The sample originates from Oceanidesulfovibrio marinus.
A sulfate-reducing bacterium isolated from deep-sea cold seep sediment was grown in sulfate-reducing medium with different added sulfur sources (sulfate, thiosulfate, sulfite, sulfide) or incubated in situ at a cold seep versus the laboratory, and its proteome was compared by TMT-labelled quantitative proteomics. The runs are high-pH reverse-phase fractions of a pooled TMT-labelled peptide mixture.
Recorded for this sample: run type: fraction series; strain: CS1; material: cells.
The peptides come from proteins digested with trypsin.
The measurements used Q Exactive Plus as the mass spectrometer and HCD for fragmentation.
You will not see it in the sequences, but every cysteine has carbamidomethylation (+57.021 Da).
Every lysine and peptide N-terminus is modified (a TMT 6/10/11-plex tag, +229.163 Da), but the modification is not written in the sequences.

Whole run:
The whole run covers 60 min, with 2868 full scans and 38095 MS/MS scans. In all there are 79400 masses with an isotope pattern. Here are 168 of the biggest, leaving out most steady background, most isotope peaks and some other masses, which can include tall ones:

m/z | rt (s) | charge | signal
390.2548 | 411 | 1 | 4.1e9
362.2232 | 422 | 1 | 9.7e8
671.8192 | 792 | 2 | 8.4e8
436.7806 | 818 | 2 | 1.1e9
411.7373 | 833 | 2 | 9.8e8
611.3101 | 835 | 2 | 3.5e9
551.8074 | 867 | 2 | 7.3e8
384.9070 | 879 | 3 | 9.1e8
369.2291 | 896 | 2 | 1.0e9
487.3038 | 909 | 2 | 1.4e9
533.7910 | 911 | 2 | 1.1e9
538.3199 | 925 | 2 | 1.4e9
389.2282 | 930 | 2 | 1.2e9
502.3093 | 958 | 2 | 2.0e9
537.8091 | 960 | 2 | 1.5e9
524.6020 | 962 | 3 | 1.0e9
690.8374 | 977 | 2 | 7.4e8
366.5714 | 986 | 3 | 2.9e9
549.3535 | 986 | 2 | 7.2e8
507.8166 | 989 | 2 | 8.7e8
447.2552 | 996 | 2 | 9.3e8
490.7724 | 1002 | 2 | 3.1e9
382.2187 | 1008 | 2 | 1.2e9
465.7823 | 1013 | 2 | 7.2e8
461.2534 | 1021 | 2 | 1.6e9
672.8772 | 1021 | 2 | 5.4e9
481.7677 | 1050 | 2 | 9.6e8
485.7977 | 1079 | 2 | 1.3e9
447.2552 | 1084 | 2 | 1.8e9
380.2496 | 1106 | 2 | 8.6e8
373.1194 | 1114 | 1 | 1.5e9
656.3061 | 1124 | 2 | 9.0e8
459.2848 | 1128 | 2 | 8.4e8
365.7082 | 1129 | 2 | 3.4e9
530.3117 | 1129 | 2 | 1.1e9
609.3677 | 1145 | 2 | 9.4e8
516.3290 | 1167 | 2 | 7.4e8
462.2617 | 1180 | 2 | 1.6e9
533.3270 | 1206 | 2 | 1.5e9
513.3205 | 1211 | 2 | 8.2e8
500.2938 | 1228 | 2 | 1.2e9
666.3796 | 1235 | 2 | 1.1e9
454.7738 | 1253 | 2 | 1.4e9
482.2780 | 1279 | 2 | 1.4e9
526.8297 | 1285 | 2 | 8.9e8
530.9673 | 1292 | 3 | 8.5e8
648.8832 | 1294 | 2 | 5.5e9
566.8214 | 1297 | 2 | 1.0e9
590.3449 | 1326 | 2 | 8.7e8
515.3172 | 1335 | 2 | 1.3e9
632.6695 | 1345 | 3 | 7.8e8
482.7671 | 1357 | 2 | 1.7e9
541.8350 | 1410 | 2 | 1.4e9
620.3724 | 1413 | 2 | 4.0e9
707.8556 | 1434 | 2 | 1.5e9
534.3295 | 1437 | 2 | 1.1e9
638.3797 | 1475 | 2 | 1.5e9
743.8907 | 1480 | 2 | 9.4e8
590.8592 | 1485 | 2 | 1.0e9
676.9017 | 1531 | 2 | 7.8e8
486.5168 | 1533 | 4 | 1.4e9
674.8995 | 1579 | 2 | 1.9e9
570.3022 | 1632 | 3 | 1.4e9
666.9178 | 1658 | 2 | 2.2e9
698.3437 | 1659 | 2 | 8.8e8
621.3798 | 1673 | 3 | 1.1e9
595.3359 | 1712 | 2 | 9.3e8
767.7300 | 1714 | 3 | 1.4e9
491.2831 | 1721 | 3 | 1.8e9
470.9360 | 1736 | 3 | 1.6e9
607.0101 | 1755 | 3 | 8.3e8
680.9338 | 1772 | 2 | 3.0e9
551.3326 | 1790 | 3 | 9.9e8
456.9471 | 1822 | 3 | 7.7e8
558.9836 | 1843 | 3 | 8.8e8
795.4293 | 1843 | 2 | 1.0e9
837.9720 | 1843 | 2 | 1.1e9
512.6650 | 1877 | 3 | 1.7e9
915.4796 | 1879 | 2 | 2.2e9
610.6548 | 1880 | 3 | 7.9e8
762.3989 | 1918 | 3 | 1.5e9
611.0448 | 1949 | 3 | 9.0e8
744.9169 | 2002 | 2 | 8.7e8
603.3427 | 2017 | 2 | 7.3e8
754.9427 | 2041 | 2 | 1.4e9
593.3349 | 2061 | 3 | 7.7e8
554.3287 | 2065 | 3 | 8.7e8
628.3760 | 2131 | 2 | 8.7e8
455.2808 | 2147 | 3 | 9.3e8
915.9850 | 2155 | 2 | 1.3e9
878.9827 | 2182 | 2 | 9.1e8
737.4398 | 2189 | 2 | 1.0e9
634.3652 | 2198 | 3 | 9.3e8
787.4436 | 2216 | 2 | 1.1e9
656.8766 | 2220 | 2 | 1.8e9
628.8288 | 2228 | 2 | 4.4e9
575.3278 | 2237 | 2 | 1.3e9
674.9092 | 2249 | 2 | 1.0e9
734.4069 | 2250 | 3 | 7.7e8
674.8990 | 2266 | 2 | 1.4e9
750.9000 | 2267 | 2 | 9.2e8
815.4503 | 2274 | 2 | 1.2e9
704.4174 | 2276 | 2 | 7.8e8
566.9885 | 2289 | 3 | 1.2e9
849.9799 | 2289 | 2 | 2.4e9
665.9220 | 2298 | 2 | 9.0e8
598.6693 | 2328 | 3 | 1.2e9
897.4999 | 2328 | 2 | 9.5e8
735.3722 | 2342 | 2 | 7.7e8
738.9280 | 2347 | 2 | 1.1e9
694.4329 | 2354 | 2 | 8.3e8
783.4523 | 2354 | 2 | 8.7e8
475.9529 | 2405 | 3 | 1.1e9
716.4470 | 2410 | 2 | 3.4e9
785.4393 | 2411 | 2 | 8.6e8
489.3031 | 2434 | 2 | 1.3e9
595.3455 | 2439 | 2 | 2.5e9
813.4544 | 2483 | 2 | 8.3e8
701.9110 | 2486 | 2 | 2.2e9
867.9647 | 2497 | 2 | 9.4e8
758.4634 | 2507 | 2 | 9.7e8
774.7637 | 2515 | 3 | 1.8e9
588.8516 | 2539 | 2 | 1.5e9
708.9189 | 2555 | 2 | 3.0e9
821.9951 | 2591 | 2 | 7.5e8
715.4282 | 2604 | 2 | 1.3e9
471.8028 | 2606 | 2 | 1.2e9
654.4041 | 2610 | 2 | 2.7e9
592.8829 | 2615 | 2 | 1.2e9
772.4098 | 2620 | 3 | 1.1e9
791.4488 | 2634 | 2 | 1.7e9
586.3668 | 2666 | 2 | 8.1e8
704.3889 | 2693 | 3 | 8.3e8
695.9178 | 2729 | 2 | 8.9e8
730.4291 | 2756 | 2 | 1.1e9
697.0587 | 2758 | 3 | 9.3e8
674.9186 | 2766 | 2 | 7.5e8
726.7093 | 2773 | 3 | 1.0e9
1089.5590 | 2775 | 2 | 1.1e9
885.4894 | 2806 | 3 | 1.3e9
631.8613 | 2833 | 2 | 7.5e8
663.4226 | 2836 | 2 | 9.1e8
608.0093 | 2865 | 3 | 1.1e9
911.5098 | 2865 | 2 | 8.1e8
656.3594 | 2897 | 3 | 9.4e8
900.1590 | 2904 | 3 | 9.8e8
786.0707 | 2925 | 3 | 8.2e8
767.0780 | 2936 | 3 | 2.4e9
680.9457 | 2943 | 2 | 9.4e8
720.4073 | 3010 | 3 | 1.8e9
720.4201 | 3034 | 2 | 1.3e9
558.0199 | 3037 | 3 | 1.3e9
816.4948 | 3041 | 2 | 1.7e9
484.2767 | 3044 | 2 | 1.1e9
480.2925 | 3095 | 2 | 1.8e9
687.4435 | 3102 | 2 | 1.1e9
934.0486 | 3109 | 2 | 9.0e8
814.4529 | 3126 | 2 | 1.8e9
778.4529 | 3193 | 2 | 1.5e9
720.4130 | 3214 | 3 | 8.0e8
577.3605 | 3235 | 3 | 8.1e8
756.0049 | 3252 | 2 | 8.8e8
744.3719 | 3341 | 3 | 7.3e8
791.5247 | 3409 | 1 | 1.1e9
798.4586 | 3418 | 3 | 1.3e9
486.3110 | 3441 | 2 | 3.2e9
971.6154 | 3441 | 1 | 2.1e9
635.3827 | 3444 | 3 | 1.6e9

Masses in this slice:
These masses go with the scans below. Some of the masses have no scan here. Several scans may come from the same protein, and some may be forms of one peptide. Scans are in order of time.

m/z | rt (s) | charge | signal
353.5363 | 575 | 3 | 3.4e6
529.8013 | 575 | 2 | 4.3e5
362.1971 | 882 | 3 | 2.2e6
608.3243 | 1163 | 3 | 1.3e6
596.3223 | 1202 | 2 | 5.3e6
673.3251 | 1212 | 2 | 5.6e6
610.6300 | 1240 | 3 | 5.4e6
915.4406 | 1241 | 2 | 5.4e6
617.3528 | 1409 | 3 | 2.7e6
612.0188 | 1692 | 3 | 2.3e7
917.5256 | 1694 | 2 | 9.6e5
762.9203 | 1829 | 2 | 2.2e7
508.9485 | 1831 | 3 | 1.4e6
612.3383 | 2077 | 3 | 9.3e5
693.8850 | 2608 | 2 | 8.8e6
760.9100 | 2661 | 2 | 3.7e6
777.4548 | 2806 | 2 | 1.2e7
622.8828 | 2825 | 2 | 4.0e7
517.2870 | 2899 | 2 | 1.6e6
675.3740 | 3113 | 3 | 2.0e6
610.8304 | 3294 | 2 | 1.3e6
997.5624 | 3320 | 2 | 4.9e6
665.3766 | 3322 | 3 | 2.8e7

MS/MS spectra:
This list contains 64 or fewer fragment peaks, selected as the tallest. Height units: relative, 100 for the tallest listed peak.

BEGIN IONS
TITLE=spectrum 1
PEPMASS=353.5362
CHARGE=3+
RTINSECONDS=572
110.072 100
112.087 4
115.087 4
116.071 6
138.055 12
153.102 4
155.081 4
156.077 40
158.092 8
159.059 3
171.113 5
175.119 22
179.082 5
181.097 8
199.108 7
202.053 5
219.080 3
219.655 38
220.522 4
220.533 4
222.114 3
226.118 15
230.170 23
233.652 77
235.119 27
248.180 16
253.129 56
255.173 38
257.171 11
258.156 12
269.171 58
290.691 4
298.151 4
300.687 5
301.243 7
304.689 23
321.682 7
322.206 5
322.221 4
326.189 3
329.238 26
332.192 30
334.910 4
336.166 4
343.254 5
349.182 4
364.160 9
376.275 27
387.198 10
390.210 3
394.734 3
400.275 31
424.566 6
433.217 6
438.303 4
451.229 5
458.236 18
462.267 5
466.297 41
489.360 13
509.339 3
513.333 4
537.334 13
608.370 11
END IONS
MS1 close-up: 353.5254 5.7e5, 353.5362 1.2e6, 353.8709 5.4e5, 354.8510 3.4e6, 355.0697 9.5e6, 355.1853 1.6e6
Proposed peptide: VHAAPTPH, 95%
What each peak is: 156.077 y1 +H, 253.129 y2 +P, 451.229 y4 +PT, 226.118 y4(2+), 329.238 b1 +V, 466.297 b2 +H, 233.652 b2(2+), 537.334 b3 +A, 269.171 b3(2+), 608.370 b4 +A, 304.689 b4(2+), 235.119 y2-H2O, 336.166 y3-H2O, 433.217 y4-H2O, 394.734 b6-H2O(2+), 301.243 a1, 438.303 a2, 509.339 a3, 171.113 internal PT-CO, 181.097 internal PT-H2O, 199.108 internal PT, 110.072 H immonium, 230.170 whole tag

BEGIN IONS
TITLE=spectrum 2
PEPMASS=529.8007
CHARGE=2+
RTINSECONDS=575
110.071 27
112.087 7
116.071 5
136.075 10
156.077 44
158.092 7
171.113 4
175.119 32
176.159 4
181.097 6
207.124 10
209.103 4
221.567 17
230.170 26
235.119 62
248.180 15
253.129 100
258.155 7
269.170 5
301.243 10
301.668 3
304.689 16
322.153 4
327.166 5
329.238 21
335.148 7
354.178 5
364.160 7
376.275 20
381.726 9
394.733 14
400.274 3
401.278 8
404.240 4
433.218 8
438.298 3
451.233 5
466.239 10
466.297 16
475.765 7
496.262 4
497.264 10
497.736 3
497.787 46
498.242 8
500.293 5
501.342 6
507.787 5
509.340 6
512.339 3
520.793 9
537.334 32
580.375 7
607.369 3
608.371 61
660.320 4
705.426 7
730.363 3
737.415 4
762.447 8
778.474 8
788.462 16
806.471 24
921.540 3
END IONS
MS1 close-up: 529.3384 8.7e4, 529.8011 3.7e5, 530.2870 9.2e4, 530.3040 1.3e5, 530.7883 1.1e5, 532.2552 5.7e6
The same neutral mass as scan 1, in a different charge state and at about the same time. Shared peaks include scan 1's b1, b2, b3, b4, b4(2+), y1, y2 and y4.
Proposed peptide: VHAAPTPH, 99%
What each peak is: 156.077 y1 +H, 253.129 y2 +P, 354.178 y3 +T, 451.233 y4 +P, 730.363 y7 +HAA, 329.238 b1 +V, 466.297 b2 +H, 537.334 b3 +A, 608.371 b4 +A, 304.689 b4(2+), 705.426 b5 +P, 806.471 b6 +T, 235.119 y2-H2O, 433.218 y4-H2O, 788.462 b6-H2O, 394.733 b6-H2O(2+), 301.243 a1, 438.298 a2, 509.340 a3, 580.375 a4, 778.474 a6, 520.793 prec-H2O(2+), 209.103 internal HA, 110.071 H immonium, 230.170 whole tag

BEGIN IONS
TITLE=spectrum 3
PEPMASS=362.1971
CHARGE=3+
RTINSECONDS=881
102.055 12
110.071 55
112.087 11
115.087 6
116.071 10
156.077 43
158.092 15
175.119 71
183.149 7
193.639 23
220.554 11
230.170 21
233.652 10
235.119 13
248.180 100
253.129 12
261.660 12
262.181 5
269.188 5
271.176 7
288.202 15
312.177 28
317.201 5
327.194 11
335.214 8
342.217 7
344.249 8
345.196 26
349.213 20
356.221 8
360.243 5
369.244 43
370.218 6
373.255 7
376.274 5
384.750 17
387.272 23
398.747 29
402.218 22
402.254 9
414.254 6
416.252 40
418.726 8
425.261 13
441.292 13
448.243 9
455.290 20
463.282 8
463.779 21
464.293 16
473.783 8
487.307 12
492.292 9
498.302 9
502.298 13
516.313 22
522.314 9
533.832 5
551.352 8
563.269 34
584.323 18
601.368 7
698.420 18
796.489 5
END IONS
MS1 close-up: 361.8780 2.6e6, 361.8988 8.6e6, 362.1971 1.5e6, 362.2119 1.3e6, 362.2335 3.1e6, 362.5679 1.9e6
Proposed peptide: SMDPIHR, 99%
What each peak is: 175.119 y1 +R, 312.177 y2 +H, 425.261 y3 +I, 522.314 y4 +P, 261.660 y4(2+), 317.201 b1 +S, 448.243 b2 +M, 563.269 b3 +D, 158.092 y1-NH3, 110.071 H immonium, 112.087 R-NH3 immonium, 230.170 whole tag

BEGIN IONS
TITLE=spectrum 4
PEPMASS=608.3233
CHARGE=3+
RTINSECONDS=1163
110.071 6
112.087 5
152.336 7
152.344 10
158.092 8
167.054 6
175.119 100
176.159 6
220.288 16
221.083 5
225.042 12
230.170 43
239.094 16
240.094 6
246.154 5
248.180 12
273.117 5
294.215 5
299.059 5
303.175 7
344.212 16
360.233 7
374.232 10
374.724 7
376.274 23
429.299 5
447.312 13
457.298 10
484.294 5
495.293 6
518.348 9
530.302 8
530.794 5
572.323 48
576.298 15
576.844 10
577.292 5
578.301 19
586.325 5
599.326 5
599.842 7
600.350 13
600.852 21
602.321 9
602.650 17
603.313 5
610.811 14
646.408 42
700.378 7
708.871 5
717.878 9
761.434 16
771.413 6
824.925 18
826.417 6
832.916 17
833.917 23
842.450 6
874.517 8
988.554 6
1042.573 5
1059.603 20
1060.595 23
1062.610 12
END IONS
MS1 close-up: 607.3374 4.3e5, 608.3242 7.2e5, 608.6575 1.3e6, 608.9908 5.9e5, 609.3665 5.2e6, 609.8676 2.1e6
Proposed peptide: KCPSQ[Deamidated]CITVDR, 95%
What each peak is: 175.119 y1 +R, 294.215 b1(2+) +K, 374.232 b2(2+) +C, 530.794 b5(2+) +PSQ[Deamidated], 610.811 b6(2+) +C, 717.878 b8(2+) +IT, 824.925 b10(2+) +VD, 158.092 y1-NH3, 273.117 y2-NH3, 1042.573 b5-H2O, 708.871 b8-H2O(2+), 602.321 prec-H2O(3+), 602.650 prec-NH3(3+), 112.087 R-NH3 immonium, 230.170 whole tag

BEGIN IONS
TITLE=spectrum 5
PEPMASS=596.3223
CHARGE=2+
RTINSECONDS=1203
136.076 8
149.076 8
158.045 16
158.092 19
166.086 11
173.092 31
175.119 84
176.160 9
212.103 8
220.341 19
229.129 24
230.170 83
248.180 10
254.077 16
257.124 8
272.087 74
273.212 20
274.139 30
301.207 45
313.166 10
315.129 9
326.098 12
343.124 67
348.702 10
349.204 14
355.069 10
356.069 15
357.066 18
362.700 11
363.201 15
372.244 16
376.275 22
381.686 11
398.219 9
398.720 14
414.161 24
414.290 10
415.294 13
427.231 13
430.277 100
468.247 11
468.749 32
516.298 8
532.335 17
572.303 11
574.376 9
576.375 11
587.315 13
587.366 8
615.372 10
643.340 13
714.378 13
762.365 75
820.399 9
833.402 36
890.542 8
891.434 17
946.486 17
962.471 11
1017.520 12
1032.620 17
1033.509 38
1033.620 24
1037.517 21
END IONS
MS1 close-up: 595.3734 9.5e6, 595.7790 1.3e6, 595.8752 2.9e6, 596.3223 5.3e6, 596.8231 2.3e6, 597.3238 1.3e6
Proposed peptide: AAGSMDAIAR, 99%
What each peak is: 175.119 y1 +R, 430.277 y4 +AIA, 820.399 y8, 891.434 y9 +A, 301.207 b1 +A, 372.244 b2 +A, 516.298 b4 +GS, 762.365 b6 +MD, 833.402 b7 +A, 946.486 b8 +I, 1017.520 b9 +A, 158.092 y1-NH3, 229.129 y2-NH3, 273.212 a1, 587.315 prec-H2O(2+), 230.170 whole tag

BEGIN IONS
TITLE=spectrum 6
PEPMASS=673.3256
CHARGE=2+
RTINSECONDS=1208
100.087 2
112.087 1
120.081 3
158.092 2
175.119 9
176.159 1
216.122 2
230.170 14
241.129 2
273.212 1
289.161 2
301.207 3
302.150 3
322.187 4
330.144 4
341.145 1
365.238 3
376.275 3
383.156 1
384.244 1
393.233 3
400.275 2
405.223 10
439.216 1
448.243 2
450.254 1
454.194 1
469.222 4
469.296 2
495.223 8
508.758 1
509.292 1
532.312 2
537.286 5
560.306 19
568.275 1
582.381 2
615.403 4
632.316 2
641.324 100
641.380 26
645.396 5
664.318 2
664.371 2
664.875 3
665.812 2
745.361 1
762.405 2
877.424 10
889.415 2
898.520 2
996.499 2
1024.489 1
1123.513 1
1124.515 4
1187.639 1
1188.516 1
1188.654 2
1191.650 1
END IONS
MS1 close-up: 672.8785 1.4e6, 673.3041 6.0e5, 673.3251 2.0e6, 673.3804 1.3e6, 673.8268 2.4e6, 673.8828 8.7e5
Proposed peptide: YGSPQDFM[Oxidation]R, 99%
What each peak is: 175.119 y1 +R, 469.222 y3 +FM[Oxidation], 393.233 b1 +Y, 450.254 b2 +G, 537.286 b3 +S, 877.424 b6 +PQD, 1024.489 b7 +F, 158.092 y1-NH3, 405.223 y3-CH4SO, 745.361 y6-CH4SO, 889.415 y8-CH4SO, 365.238 a1, 509.292 a3, 996.499 a7, 641.324 prec-CH4SO(2+), 664.318 prec-H2O(2+), 112.087 R-NH3 immonium, 120.081 F immonium, 230.170 whole tag

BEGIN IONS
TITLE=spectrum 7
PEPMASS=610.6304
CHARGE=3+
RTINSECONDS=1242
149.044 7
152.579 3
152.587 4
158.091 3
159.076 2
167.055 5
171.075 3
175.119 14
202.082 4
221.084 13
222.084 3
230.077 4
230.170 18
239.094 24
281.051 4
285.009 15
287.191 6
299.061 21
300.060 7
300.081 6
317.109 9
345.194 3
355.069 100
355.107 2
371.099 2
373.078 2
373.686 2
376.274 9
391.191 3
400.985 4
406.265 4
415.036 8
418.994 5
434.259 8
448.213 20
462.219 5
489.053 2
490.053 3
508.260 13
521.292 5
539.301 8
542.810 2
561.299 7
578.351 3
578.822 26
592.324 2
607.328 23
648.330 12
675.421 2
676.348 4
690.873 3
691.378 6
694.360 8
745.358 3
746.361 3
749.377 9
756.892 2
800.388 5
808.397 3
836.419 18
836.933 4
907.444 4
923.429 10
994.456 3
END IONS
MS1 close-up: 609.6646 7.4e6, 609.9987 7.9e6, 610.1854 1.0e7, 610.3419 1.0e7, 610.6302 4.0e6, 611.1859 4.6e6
Proposed peptide: DYVSNDASTSLGSER, 99%
What each peak is: 175.119 y1 +R, 391.191 y3 +SE, 448.213 y4 +G, 561.299 y5 +L, 648.330 y6 +S, 749.377 y7 +T, 907.444 y9 +AS, 345.194 b1 +D, 508.260 b2 +Y, 607.328 b3 +V, 694.360 b4 +S, 808.397 b5 +N, 923.429 b6 +D, 994.456 b7 +A, 158.091 y1-NH3, 676.348 b4-H2O, 317.109 internal SND, 230.170 whole tag

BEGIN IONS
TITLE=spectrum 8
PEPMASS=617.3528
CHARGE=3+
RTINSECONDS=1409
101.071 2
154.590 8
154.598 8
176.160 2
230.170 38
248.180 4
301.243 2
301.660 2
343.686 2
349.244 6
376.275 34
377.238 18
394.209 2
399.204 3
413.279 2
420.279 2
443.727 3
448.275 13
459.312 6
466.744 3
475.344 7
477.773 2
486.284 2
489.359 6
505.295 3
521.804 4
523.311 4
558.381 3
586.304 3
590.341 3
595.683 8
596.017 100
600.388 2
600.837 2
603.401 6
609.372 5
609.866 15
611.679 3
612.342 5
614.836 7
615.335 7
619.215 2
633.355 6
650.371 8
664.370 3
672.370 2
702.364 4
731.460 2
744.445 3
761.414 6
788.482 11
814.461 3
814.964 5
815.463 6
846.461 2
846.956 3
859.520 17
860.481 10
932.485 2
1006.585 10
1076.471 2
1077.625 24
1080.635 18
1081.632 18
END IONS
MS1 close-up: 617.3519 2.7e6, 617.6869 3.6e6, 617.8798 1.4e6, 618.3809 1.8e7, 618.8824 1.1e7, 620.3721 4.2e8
Proposed peptide: FRPVNQAGEVM[Oxidation]K, 99%
What each peak is: 376.275 y1 +K, 523.311 y2 +M[Oxidation], 377.238 b1 +F, 486.284 b6(2+), 521.804 b7(2+) +A, 614.836 b9(2+) +GE, 664.370 b10(2+) +V, 459.312 y2-CH4SO, 558.381 y3-CH4SO, 744.445 y5-CH4SO, 477.773 b6-NH3(2+), 349.244 a1, 596.017 prec-CH4SO(3+), 611.679 prec-NH3(3+), 101.071 Q immonium, 230.170 whole tag, 615.335 b9(2+) isotope

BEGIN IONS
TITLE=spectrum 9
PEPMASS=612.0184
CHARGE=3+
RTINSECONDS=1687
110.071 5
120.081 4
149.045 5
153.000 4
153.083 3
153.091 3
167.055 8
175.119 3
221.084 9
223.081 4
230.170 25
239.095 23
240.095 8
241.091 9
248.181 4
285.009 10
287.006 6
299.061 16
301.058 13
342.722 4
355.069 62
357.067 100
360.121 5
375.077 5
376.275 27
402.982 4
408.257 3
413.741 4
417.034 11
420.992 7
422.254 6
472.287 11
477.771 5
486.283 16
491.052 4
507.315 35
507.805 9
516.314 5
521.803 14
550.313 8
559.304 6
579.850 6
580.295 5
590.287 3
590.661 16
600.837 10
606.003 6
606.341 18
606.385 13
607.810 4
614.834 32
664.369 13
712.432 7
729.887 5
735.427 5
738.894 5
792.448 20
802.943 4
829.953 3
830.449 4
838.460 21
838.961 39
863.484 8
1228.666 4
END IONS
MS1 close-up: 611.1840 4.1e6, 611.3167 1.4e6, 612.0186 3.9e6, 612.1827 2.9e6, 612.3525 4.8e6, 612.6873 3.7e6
Compared with scan 8, this peptide measures about 16.00 Da lighter. Recurring here: that scan's b6(2+), b7(2+), b9(2+), b10(2+) and y1. Shifted by that mass: scan 8's y2 to 507.315.
Proposed peptide: FRPVNQAGEVMK, 99%
What each peak is: 376.275 y1 +K, 507.315 y2 +M, 606.385 y3 +V, 735.427 y4 +E, 792.448 y5 +G, 863.484 y6 +A, 422.254 b5(2+), 486.283 b6(2+) +Q, 521.803 b7(2+) +A, 550.313 b8(2+) +G, 1228.666 b9 +E, 614.834 b9(2+), 664.369 b10(2+) +V, 729.887 b11(2+) +M, 516.314 b2-NH3, 712.432 b4-NH3, 413.741 b5-NH3(2+), 477.771 b6-NH3(2+), 606.341 prec-NH3(3+), 120.081 F immonium, 230.170 whole tag

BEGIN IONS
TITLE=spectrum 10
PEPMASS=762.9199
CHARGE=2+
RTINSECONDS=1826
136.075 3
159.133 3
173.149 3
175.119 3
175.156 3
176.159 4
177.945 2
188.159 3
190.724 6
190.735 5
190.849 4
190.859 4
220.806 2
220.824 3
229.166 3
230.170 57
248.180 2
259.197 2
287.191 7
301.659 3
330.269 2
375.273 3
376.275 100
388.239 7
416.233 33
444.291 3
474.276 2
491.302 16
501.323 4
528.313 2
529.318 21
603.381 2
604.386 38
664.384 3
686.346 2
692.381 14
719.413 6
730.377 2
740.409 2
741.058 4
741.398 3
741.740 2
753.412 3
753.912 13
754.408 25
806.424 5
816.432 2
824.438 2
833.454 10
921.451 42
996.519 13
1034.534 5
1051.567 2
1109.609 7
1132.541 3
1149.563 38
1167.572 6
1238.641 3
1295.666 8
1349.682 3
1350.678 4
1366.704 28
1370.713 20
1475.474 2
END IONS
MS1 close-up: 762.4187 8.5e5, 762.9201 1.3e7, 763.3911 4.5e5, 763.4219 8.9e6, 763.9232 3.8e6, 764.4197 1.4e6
Proposed peptide: GELYNDIDK, 99%
What each peak is: 376.275 y1 +K, 491.302 y2 +D, 604.386 y3 +I, 719.413 y4 +D, 833.454 y5 +N, 996.519 y6 +Y, 1109.609 y7 +L, 1238.641 y8 +E, 287.191 b1 +G, 416.233 b2 +E, 529.318 b3 +L, 692.381 b4 +Y, 806.424 b5 +N, 921.451 b6 +D, 1034.534 b7 +I, 1149.563 b8 +D, 474.276 y2-NH3, 816.432 y5-NH3, 1132.541 b8-NH3, 259.197 a1, 388.239 a2, 501.323 a3, 664.384 a4, 753.912 prec-H2O(2+), 754.408 prec-NH3(2+), 136.075 Y immonium, 230.170 whole tag

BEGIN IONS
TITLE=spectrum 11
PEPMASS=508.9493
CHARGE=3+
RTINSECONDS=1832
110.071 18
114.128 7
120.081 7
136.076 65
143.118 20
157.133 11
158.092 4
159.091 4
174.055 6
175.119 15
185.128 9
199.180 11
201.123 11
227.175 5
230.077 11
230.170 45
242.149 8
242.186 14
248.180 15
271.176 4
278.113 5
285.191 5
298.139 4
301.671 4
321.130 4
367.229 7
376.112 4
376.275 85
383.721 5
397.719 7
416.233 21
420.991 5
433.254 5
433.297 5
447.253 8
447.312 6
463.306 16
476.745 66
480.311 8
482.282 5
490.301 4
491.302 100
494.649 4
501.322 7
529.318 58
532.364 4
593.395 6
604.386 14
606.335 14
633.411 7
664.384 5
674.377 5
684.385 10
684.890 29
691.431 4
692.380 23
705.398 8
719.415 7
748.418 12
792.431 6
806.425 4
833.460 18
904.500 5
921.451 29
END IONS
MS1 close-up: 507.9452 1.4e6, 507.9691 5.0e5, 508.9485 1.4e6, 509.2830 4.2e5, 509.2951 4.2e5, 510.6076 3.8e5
Same neutral mass as scan 10, at another charge and at about the same time. Recurring here: scan 10's b4, b5, b6, y1, y2, y3, y4 and y5.
Proposed peptide: GELYNDIDK, 99%
What each peak is: 376.275 y1 +K, 491.302 y2 +D, 604.386 y3 +I, 719.415 y4 +D, 833.460 y5 +N, 416.233 b2 +GE, 529.318 b3 +L, 692.380 b4 +Y, 806.425 b5 +N, 921.451 b6 +D, 674.377 b4-H2O, 501.322 a3, 664.384 a4, 230.077 internal ND, 278.113 internal YN, 136.076 Y immonium, 230.170 whole tag

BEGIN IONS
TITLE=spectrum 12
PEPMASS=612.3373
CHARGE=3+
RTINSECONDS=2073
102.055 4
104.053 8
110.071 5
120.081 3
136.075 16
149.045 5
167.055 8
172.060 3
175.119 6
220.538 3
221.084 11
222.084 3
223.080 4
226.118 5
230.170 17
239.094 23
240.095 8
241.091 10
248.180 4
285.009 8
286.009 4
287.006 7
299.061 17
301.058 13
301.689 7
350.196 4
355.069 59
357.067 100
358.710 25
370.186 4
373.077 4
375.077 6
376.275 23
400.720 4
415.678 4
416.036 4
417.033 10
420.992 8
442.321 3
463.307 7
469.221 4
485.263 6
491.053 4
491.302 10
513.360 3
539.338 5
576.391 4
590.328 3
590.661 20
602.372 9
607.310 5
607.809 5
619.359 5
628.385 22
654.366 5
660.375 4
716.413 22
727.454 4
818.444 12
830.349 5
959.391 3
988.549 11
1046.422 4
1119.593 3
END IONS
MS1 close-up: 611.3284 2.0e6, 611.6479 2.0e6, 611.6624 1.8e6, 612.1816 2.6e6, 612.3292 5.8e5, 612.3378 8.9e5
Proposed peptide: TITDTGIGMPQDK, 99%
What each peak is: 376.275 y1 +K, 491.302 y2 +D, 619.359 y3 +Q, 716.413 y4 +P, 358.710 y4(2+), 660.375 b4, 818.444 b6 +TG, 988.549 b8 +IG, 1119.593 b9 +M, 350.196 y4-NH3(2+), 104.053 M immonium, 230.170 whole tag

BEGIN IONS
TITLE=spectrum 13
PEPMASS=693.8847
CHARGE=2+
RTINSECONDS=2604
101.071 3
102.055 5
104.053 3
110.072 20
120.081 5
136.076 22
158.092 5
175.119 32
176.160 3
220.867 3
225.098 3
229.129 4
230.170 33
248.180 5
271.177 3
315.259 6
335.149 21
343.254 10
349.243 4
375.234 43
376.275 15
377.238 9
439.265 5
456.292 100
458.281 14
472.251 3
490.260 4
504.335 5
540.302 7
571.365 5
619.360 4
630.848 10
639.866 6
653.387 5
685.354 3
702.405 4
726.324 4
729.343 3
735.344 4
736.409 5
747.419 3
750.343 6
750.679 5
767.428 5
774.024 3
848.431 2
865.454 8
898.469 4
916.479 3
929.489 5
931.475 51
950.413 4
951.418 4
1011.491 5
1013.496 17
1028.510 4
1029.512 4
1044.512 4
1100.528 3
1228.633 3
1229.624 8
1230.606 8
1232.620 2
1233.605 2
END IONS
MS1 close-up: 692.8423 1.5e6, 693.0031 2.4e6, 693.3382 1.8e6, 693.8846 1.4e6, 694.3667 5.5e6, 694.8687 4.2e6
Proposed peptide: IDIMNDPLAR, 99%
What each peak is: 175.119 y1 +R, 456.292 y4 +PLA, 929.489 y8, 1044.512 y9 +D, 343.254 b1 +I, 458.281 b2 +D, 571.365 b3 +I, 702.405 b4 +M, 931.475 b6 +ND, 158.092 y1-NH3, 229.129 y2-NH3, 439.265 y4-NH3, 315.259 a1, 104.053 M immonium, 230.170 whole tag
Likely co-fragmented peptide: LTYEEYVSHYLDCR (3+, m/z 693.00): 335.149 y2, 726.324 y5, 736.409 b4, 865.454 b5, 950.413 y7, 1028.510 b6

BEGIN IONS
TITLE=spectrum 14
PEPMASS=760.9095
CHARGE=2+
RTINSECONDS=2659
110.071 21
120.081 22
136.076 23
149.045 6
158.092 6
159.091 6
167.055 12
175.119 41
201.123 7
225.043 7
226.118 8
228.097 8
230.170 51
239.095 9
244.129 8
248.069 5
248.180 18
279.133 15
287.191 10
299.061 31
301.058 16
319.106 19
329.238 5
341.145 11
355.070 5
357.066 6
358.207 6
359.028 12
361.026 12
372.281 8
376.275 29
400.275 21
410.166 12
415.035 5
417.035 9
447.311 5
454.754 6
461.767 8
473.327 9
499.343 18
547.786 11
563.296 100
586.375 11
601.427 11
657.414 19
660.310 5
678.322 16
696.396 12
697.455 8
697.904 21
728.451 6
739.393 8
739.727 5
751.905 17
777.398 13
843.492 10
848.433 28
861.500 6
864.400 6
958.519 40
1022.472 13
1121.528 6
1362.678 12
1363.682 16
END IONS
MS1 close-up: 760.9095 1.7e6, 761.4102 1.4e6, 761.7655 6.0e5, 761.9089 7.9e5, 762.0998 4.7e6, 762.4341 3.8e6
Proposed peptide: GLVSAWN[Deamidated]GMSLR, 99%
What each peak is: 175.119 y1 +R, 563.296 y5, 678.322 y6 +N[Deamidated], 864.400 y7 +W, 1022.472 y9 +SA, 287.191 b1 +G, 400.275 b2 +L, 499.343 b3 +V, 586.375 b4 +S, 657.414 b5 +A, 843.492 b6 +W, 958.519 b7 +N[Deamidated], 158.092 y1-NH3, 358.207 y3-NH3, 660.310 y6-H2O, 372.281 a2, 751.905 prec-H2O(2+), 159.091 W immonium, 230.170 whole tag

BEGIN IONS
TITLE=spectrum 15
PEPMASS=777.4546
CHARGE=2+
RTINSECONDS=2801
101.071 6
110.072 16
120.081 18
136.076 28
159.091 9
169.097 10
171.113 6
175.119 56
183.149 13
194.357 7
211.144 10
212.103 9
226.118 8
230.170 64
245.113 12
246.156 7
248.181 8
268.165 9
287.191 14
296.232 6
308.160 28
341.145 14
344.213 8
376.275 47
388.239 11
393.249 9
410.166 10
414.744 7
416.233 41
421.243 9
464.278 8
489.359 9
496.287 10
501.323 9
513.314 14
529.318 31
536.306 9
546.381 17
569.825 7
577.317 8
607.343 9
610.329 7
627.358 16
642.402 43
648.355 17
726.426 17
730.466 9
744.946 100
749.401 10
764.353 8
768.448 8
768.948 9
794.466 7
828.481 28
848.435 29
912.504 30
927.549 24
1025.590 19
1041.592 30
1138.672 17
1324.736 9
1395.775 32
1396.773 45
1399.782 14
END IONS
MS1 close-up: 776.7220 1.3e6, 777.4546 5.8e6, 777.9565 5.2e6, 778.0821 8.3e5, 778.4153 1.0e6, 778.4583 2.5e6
Proposed peptide: GELLWVNPAVAR, 99%
What each peak is: 175.119 y1 +R, 246.156 y2 +A, 513.314 y5 +PAV, 627.358 y6 +N, 726.426 y7 +V, 912.504 y8 +W, 1025.590 y9 +L, 1138.672 y10 +L, 287.191 b1 +G, 416.233 b2 +E, 529.318 b3 +L, 642.402 b4 +L, 828.481 b5 +W, 927.549 b6 +V, 1041.592 b7 +N, 496.287 y5-NH3, 610.329 y6-NH3, 388.239 a2, 501.323 a3, 768.448 prec-H2O(2+), 268.165 internal PAV, 159.091 W immonium, 230.170 whole tag, 768.948 prec-H2O(2+) isotope

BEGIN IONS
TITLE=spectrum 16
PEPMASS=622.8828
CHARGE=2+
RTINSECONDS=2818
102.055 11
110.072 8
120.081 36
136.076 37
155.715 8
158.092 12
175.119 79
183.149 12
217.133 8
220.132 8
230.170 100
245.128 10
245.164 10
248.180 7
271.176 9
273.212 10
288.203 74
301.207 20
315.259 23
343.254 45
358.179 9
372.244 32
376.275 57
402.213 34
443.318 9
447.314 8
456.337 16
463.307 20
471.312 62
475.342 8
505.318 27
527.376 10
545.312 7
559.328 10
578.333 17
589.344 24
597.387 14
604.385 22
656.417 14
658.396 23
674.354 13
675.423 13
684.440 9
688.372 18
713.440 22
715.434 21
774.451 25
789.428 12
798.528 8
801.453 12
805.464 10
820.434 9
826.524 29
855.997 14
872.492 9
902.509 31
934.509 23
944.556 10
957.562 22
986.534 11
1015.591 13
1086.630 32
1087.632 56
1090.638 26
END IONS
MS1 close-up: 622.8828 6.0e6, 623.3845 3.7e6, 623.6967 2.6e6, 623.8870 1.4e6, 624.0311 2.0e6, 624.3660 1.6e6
Proposed peptide: IIAEGLPFR, 99%
What each peak is: 175.119 y1 +R, 589.344 y5, 789.428 y7 +AE, 902.509 y8 +I, 343.254 b1 +I, 456.337 b2 +I, 527.376 b3 +A, 656.417 b4 +E, 713.440 b5 +G, 826.524 b6 +L, 158.092 y1-NH3, 402.213 y3-NH3, 315.259 a1, 798.528 a6, 102.055 E immonium, 120.081 F immonium, 230.170 whole tag

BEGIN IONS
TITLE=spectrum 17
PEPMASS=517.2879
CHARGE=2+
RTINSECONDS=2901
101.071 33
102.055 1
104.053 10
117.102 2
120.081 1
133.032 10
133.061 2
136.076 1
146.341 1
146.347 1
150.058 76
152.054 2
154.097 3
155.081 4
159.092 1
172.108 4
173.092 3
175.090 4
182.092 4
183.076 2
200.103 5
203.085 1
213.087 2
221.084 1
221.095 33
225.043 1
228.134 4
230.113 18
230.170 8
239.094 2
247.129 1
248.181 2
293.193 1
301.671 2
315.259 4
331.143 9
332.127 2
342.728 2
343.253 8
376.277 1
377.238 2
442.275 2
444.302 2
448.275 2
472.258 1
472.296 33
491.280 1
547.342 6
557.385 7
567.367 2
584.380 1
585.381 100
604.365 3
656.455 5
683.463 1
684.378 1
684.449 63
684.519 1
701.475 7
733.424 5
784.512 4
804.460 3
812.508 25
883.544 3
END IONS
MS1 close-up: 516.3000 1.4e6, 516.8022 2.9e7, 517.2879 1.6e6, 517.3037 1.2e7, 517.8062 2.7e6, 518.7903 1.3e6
Proposed peptide: FAVWAPN, 65% or something else, 35%
What each peak is: 133.061 y1 +N, 230.113 y2 +P, 377.238 b1 +F, 448.275 b2 +A, 547.342 b3 +V, 733.424 b4 +W, 804.460 b5 +A, 213.087 y2-NH3, 120.081 F immonium, 159.092 W immonium, 230.170 whole tag

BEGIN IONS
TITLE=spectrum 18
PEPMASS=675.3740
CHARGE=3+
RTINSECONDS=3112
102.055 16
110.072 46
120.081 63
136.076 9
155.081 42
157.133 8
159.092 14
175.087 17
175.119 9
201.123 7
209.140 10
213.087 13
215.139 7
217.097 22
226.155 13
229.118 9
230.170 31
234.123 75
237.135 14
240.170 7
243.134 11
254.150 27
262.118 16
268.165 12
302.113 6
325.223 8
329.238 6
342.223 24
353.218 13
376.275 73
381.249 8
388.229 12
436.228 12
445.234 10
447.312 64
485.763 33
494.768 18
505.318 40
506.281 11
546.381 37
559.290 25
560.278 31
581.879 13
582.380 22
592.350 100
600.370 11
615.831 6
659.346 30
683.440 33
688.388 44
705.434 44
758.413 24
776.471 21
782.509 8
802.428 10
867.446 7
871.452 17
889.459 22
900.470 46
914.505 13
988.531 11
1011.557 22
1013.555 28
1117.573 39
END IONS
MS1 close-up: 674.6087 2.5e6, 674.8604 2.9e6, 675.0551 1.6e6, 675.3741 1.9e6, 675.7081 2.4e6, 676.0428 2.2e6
Proposed peptide: VMLDPDLPGVVVGDNVR, 99%
What each peak is: 175.119 y1 +R, 388.229 y3 +NV, 560.278 y5 +GD, 659.346 y6 +V, 758.413 y7 +V, 914.505 y9 +GV, 1011.557 y10 +P, 506.281 y10(2+), 329.238 b1 +V, 688.388 b4 +MLD, 900.470 b6 +PD, 1013.555 b7 +L, 230.170 whole tag

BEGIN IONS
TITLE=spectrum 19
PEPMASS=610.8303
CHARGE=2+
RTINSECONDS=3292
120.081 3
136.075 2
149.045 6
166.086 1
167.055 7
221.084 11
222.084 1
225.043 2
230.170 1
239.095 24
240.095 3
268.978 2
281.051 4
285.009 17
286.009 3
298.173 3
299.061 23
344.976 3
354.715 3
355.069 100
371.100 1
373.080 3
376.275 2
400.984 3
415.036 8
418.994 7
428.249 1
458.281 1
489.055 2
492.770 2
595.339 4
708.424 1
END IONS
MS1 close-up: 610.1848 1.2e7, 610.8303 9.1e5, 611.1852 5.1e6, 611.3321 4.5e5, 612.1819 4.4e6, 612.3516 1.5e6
Proposed peptide: LDHLFEAF, 85% or something else, 15%
What each peak is: 166.086 y1 +F, 458.281 b2 +LD, 595.339 b3 +H, 708.424 b4 +L, 354.715 b4(2+), 428.249 b5(2+) +F, 492.770 b6(2+) +E, 120.081 F immonium, 230.170 whole tag

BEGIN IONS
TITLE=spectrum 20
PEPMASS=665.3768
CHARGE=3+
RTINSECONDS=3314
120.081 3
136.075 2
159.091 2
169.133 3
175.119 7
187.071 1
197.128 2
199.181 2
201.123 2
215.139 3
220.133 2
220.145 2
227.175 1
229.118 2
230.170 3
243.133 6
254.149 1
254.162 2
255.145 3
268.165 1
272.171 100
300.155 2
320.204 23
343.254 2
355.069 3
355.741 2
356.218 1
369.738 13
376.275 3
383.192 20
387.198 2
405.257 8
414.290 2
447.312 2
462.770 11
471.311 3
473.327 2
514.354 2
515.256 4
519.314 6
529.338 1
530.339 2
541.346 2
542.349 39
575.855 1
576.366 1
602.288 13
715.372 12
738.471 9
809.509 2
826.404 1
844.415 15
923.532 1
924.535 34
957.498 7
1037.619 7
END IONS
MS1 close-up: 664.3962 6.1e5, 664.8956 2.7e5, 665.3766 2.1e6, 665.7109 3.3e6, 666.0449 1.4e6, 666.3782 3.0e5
Proposed peptide: IAGAPVADLLELSQDPR, 99%
What each peak is: 175.119 y1 +R, 272.171 y2 +P, 387.198 y3 +D, 515.256 y4 +Q, 602.288 y5 +S, 715.372 y6 +L, 844.415 y7 +E, 957.498 y8 +L, 343.254 b1 +I, 414.290 b2 +A, 471.311 b3 +G, 542.349 b4 +A, 738.471 b6 +PV, 809.509 b7 +A, 924.535 b8 +D, 1037.619 b9 +L, 254.162 y2-H2O, 255.145 y2-NH3, 826.404 y7-H2O, 514.354 a4, 169.133 internal PV-CO, 187.071 internal AD, 197.128 internal PV, 199.181 internal LL-CO, 201.123 internal LS, 215.139 internal LE-CO, 227.175 internal LL, 229.118 internal DL, 243.133 internal LE, 268.165 internal APV, 300.155 internal ADL, 356.218 internal LLE, 383.192 internal PVAD, 230.170 whole tag

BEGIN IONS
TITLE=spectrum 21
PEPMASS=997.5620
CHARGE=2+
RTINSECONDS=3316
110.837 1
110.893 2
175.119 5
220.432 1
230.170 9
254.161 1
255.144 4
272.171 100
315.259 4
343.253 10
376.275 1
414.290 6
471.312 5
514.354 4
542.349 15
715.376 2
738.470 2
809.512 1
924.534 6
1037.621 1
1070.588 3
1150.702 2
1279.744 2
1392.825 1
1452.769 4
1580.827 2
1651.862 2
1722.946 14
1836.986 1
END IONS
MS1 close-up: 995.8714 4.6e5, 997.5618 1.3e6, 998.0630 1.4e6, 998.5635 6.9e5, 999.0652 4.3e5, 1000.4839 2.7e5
The same neutral mass as scan 20, in a different charge state and at about the same time. Recurring here: scan 20's b4, b6, b7, b8, b9, y1, y2 and y6.
Proposed peptide: IAGAPVADLLELSQDPR, 99%
What each peak is: 175.119 y1 +R, 272.171 y2 +P, 715.376 y6, 1070.588 y9 +LLE, 1452.769 y13, 1580.827 y15 +GA, 1651.862 y16 +A, 343.253 b1 +I, 414.290 b2 +A, 471.312 b3 +G, 542.349 b4 +A, 738.470 b6 +PV, 809.512 b7 +A, 924.534 b8 +D, 1037.621 b9 +L, 1150.702 b10 +L, 1279.744 b11 +E, 1392.825 b12 +L, 1722.946 b15 +SQD, 254.161 y2-H2O, 255.144 y2-NH3, 315.259 a1, 514.354 a4, 230.170 whole tag

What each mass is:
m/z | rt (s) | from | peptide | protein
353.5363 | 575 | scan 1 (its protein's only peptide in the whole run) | VHAAPTPH | Sulfotransferase (A0A6P1ZGW5) (rests on one peptide)
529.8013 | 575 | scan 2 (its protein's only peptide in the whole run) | VHAAPTPH | Sulfotransferase (A0A6P1ZGW5) (rests on one peptide)
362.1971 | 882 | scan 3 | SMDPIHR | glgB
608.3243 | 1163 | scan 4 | KCPSQ[Deamidated]CITVDR | 4Fe-4S ferredoxin (A0ABX6NA03)
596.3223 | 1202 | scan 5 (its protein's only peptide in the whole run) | AAGSMDAIAR | Nucleoside:proton symporter (A0ABX6NKB9) (rests on one peptide)
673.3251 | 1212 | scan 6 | YGSPQDFM[Oxidation]R | glgB
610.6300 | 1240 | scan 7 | DYVSNDASTSLGSER | Glycoside hydrolase (A0ABX6NDJ2)
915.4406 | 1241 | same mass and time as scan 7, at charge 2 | DYVSNDASTSLGSER | Glycoside hydrolase (A0ABX6NDJ2)
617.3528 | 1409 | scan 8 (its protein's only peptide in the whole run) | FRPVNQAGEVM[Oxidation]K | Uncharacterized protein (A0ABX6NNC2) (rests on one peptide)
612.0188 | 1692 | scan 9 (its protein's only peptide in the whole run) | FRPVNQAGEVMK | Uncharacterized protein (A0ABX6NNC2) (rests on one peptide)
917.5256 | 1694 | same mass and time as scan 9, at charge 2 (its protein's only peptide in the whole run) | FRPVNQAGEVMK | Uncharacterized protein (A0ABX6NNC2) (rests on one peptide)
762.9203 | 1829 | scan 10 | GELYNDIDK | 4Fe-4S ferredoxin (A0ABX6NA03)
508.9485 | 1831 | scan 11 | GELYNDIDK | 4Fe-4S ferredoxin (A0ABX6NA03)
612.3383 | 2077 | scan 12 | TITDTGIGMPQDK | histidine kinase (A0ABX6NK05)
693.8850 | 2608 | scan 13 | IDIMNDPLAR | Glycoside hydrolase (A0ABX6NDJ2)
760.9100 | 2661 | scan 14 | GLVSAWN[Deamidated]GMSLR | histidine kinase (A0ABX6NK05)
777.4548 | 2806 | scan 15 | GELLWVNPAVAR | histidine kinase (A0ABX6NK05)
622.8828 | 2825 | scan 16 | IIAEGLPFR | Glycoside hydrolase (A0ABX6NDJ2)
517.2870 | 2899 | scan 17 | FAVWAPN (uncertain) | glgB, if the peptide is right
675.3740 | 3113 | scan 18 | VMLDPDLPGVVVGDNVR | histidine kinase (A0ABX6NK05)
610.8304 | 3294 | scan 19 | LDHLFEAF | histidine kinase (A0ABX6NK05)
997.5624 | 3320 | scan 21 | IAGAPVADLLELSQDPR | Glycoside hydrolase (A0ABX6NDJ2)
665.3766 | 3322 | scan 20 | IAGAPVADLLELSQDPR | Glycoside hydrolase (A0ABX6NDJ2)

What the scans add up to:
- Scans 3 and 6: 2 peptides of 1,4-alpha-glucan branching enzyme GlgB (glgB, A0A6M4X8Z9). These scans cover residues 225-233 and 407-413 of its 637 residues. Scan 17 may belong here too.
- Scans 4, 10 and 11: 2 peptides of 4Fe-4S ferredoxin (E8L03_00045, A0ABX6NA03). These scans cover residues 36-44 and 54-64 of its 137 residues.
- Scans 7, 13, 16, 20 and 21: 4 peptides of Glycoside hydrolase (E8L03_06920, A0ABX6NDJ2). These scans cover residues 41-72, 376-384 and 455-464 of its 480 residues.
- Scans 12, 14, 15, 18 and 19: 5 peptides of histidine kinase (E8L03_19595, A0ABX6NK05). These scans cover residues 16-27, 301-312, 652-668 and 709-729 of its 930 residues.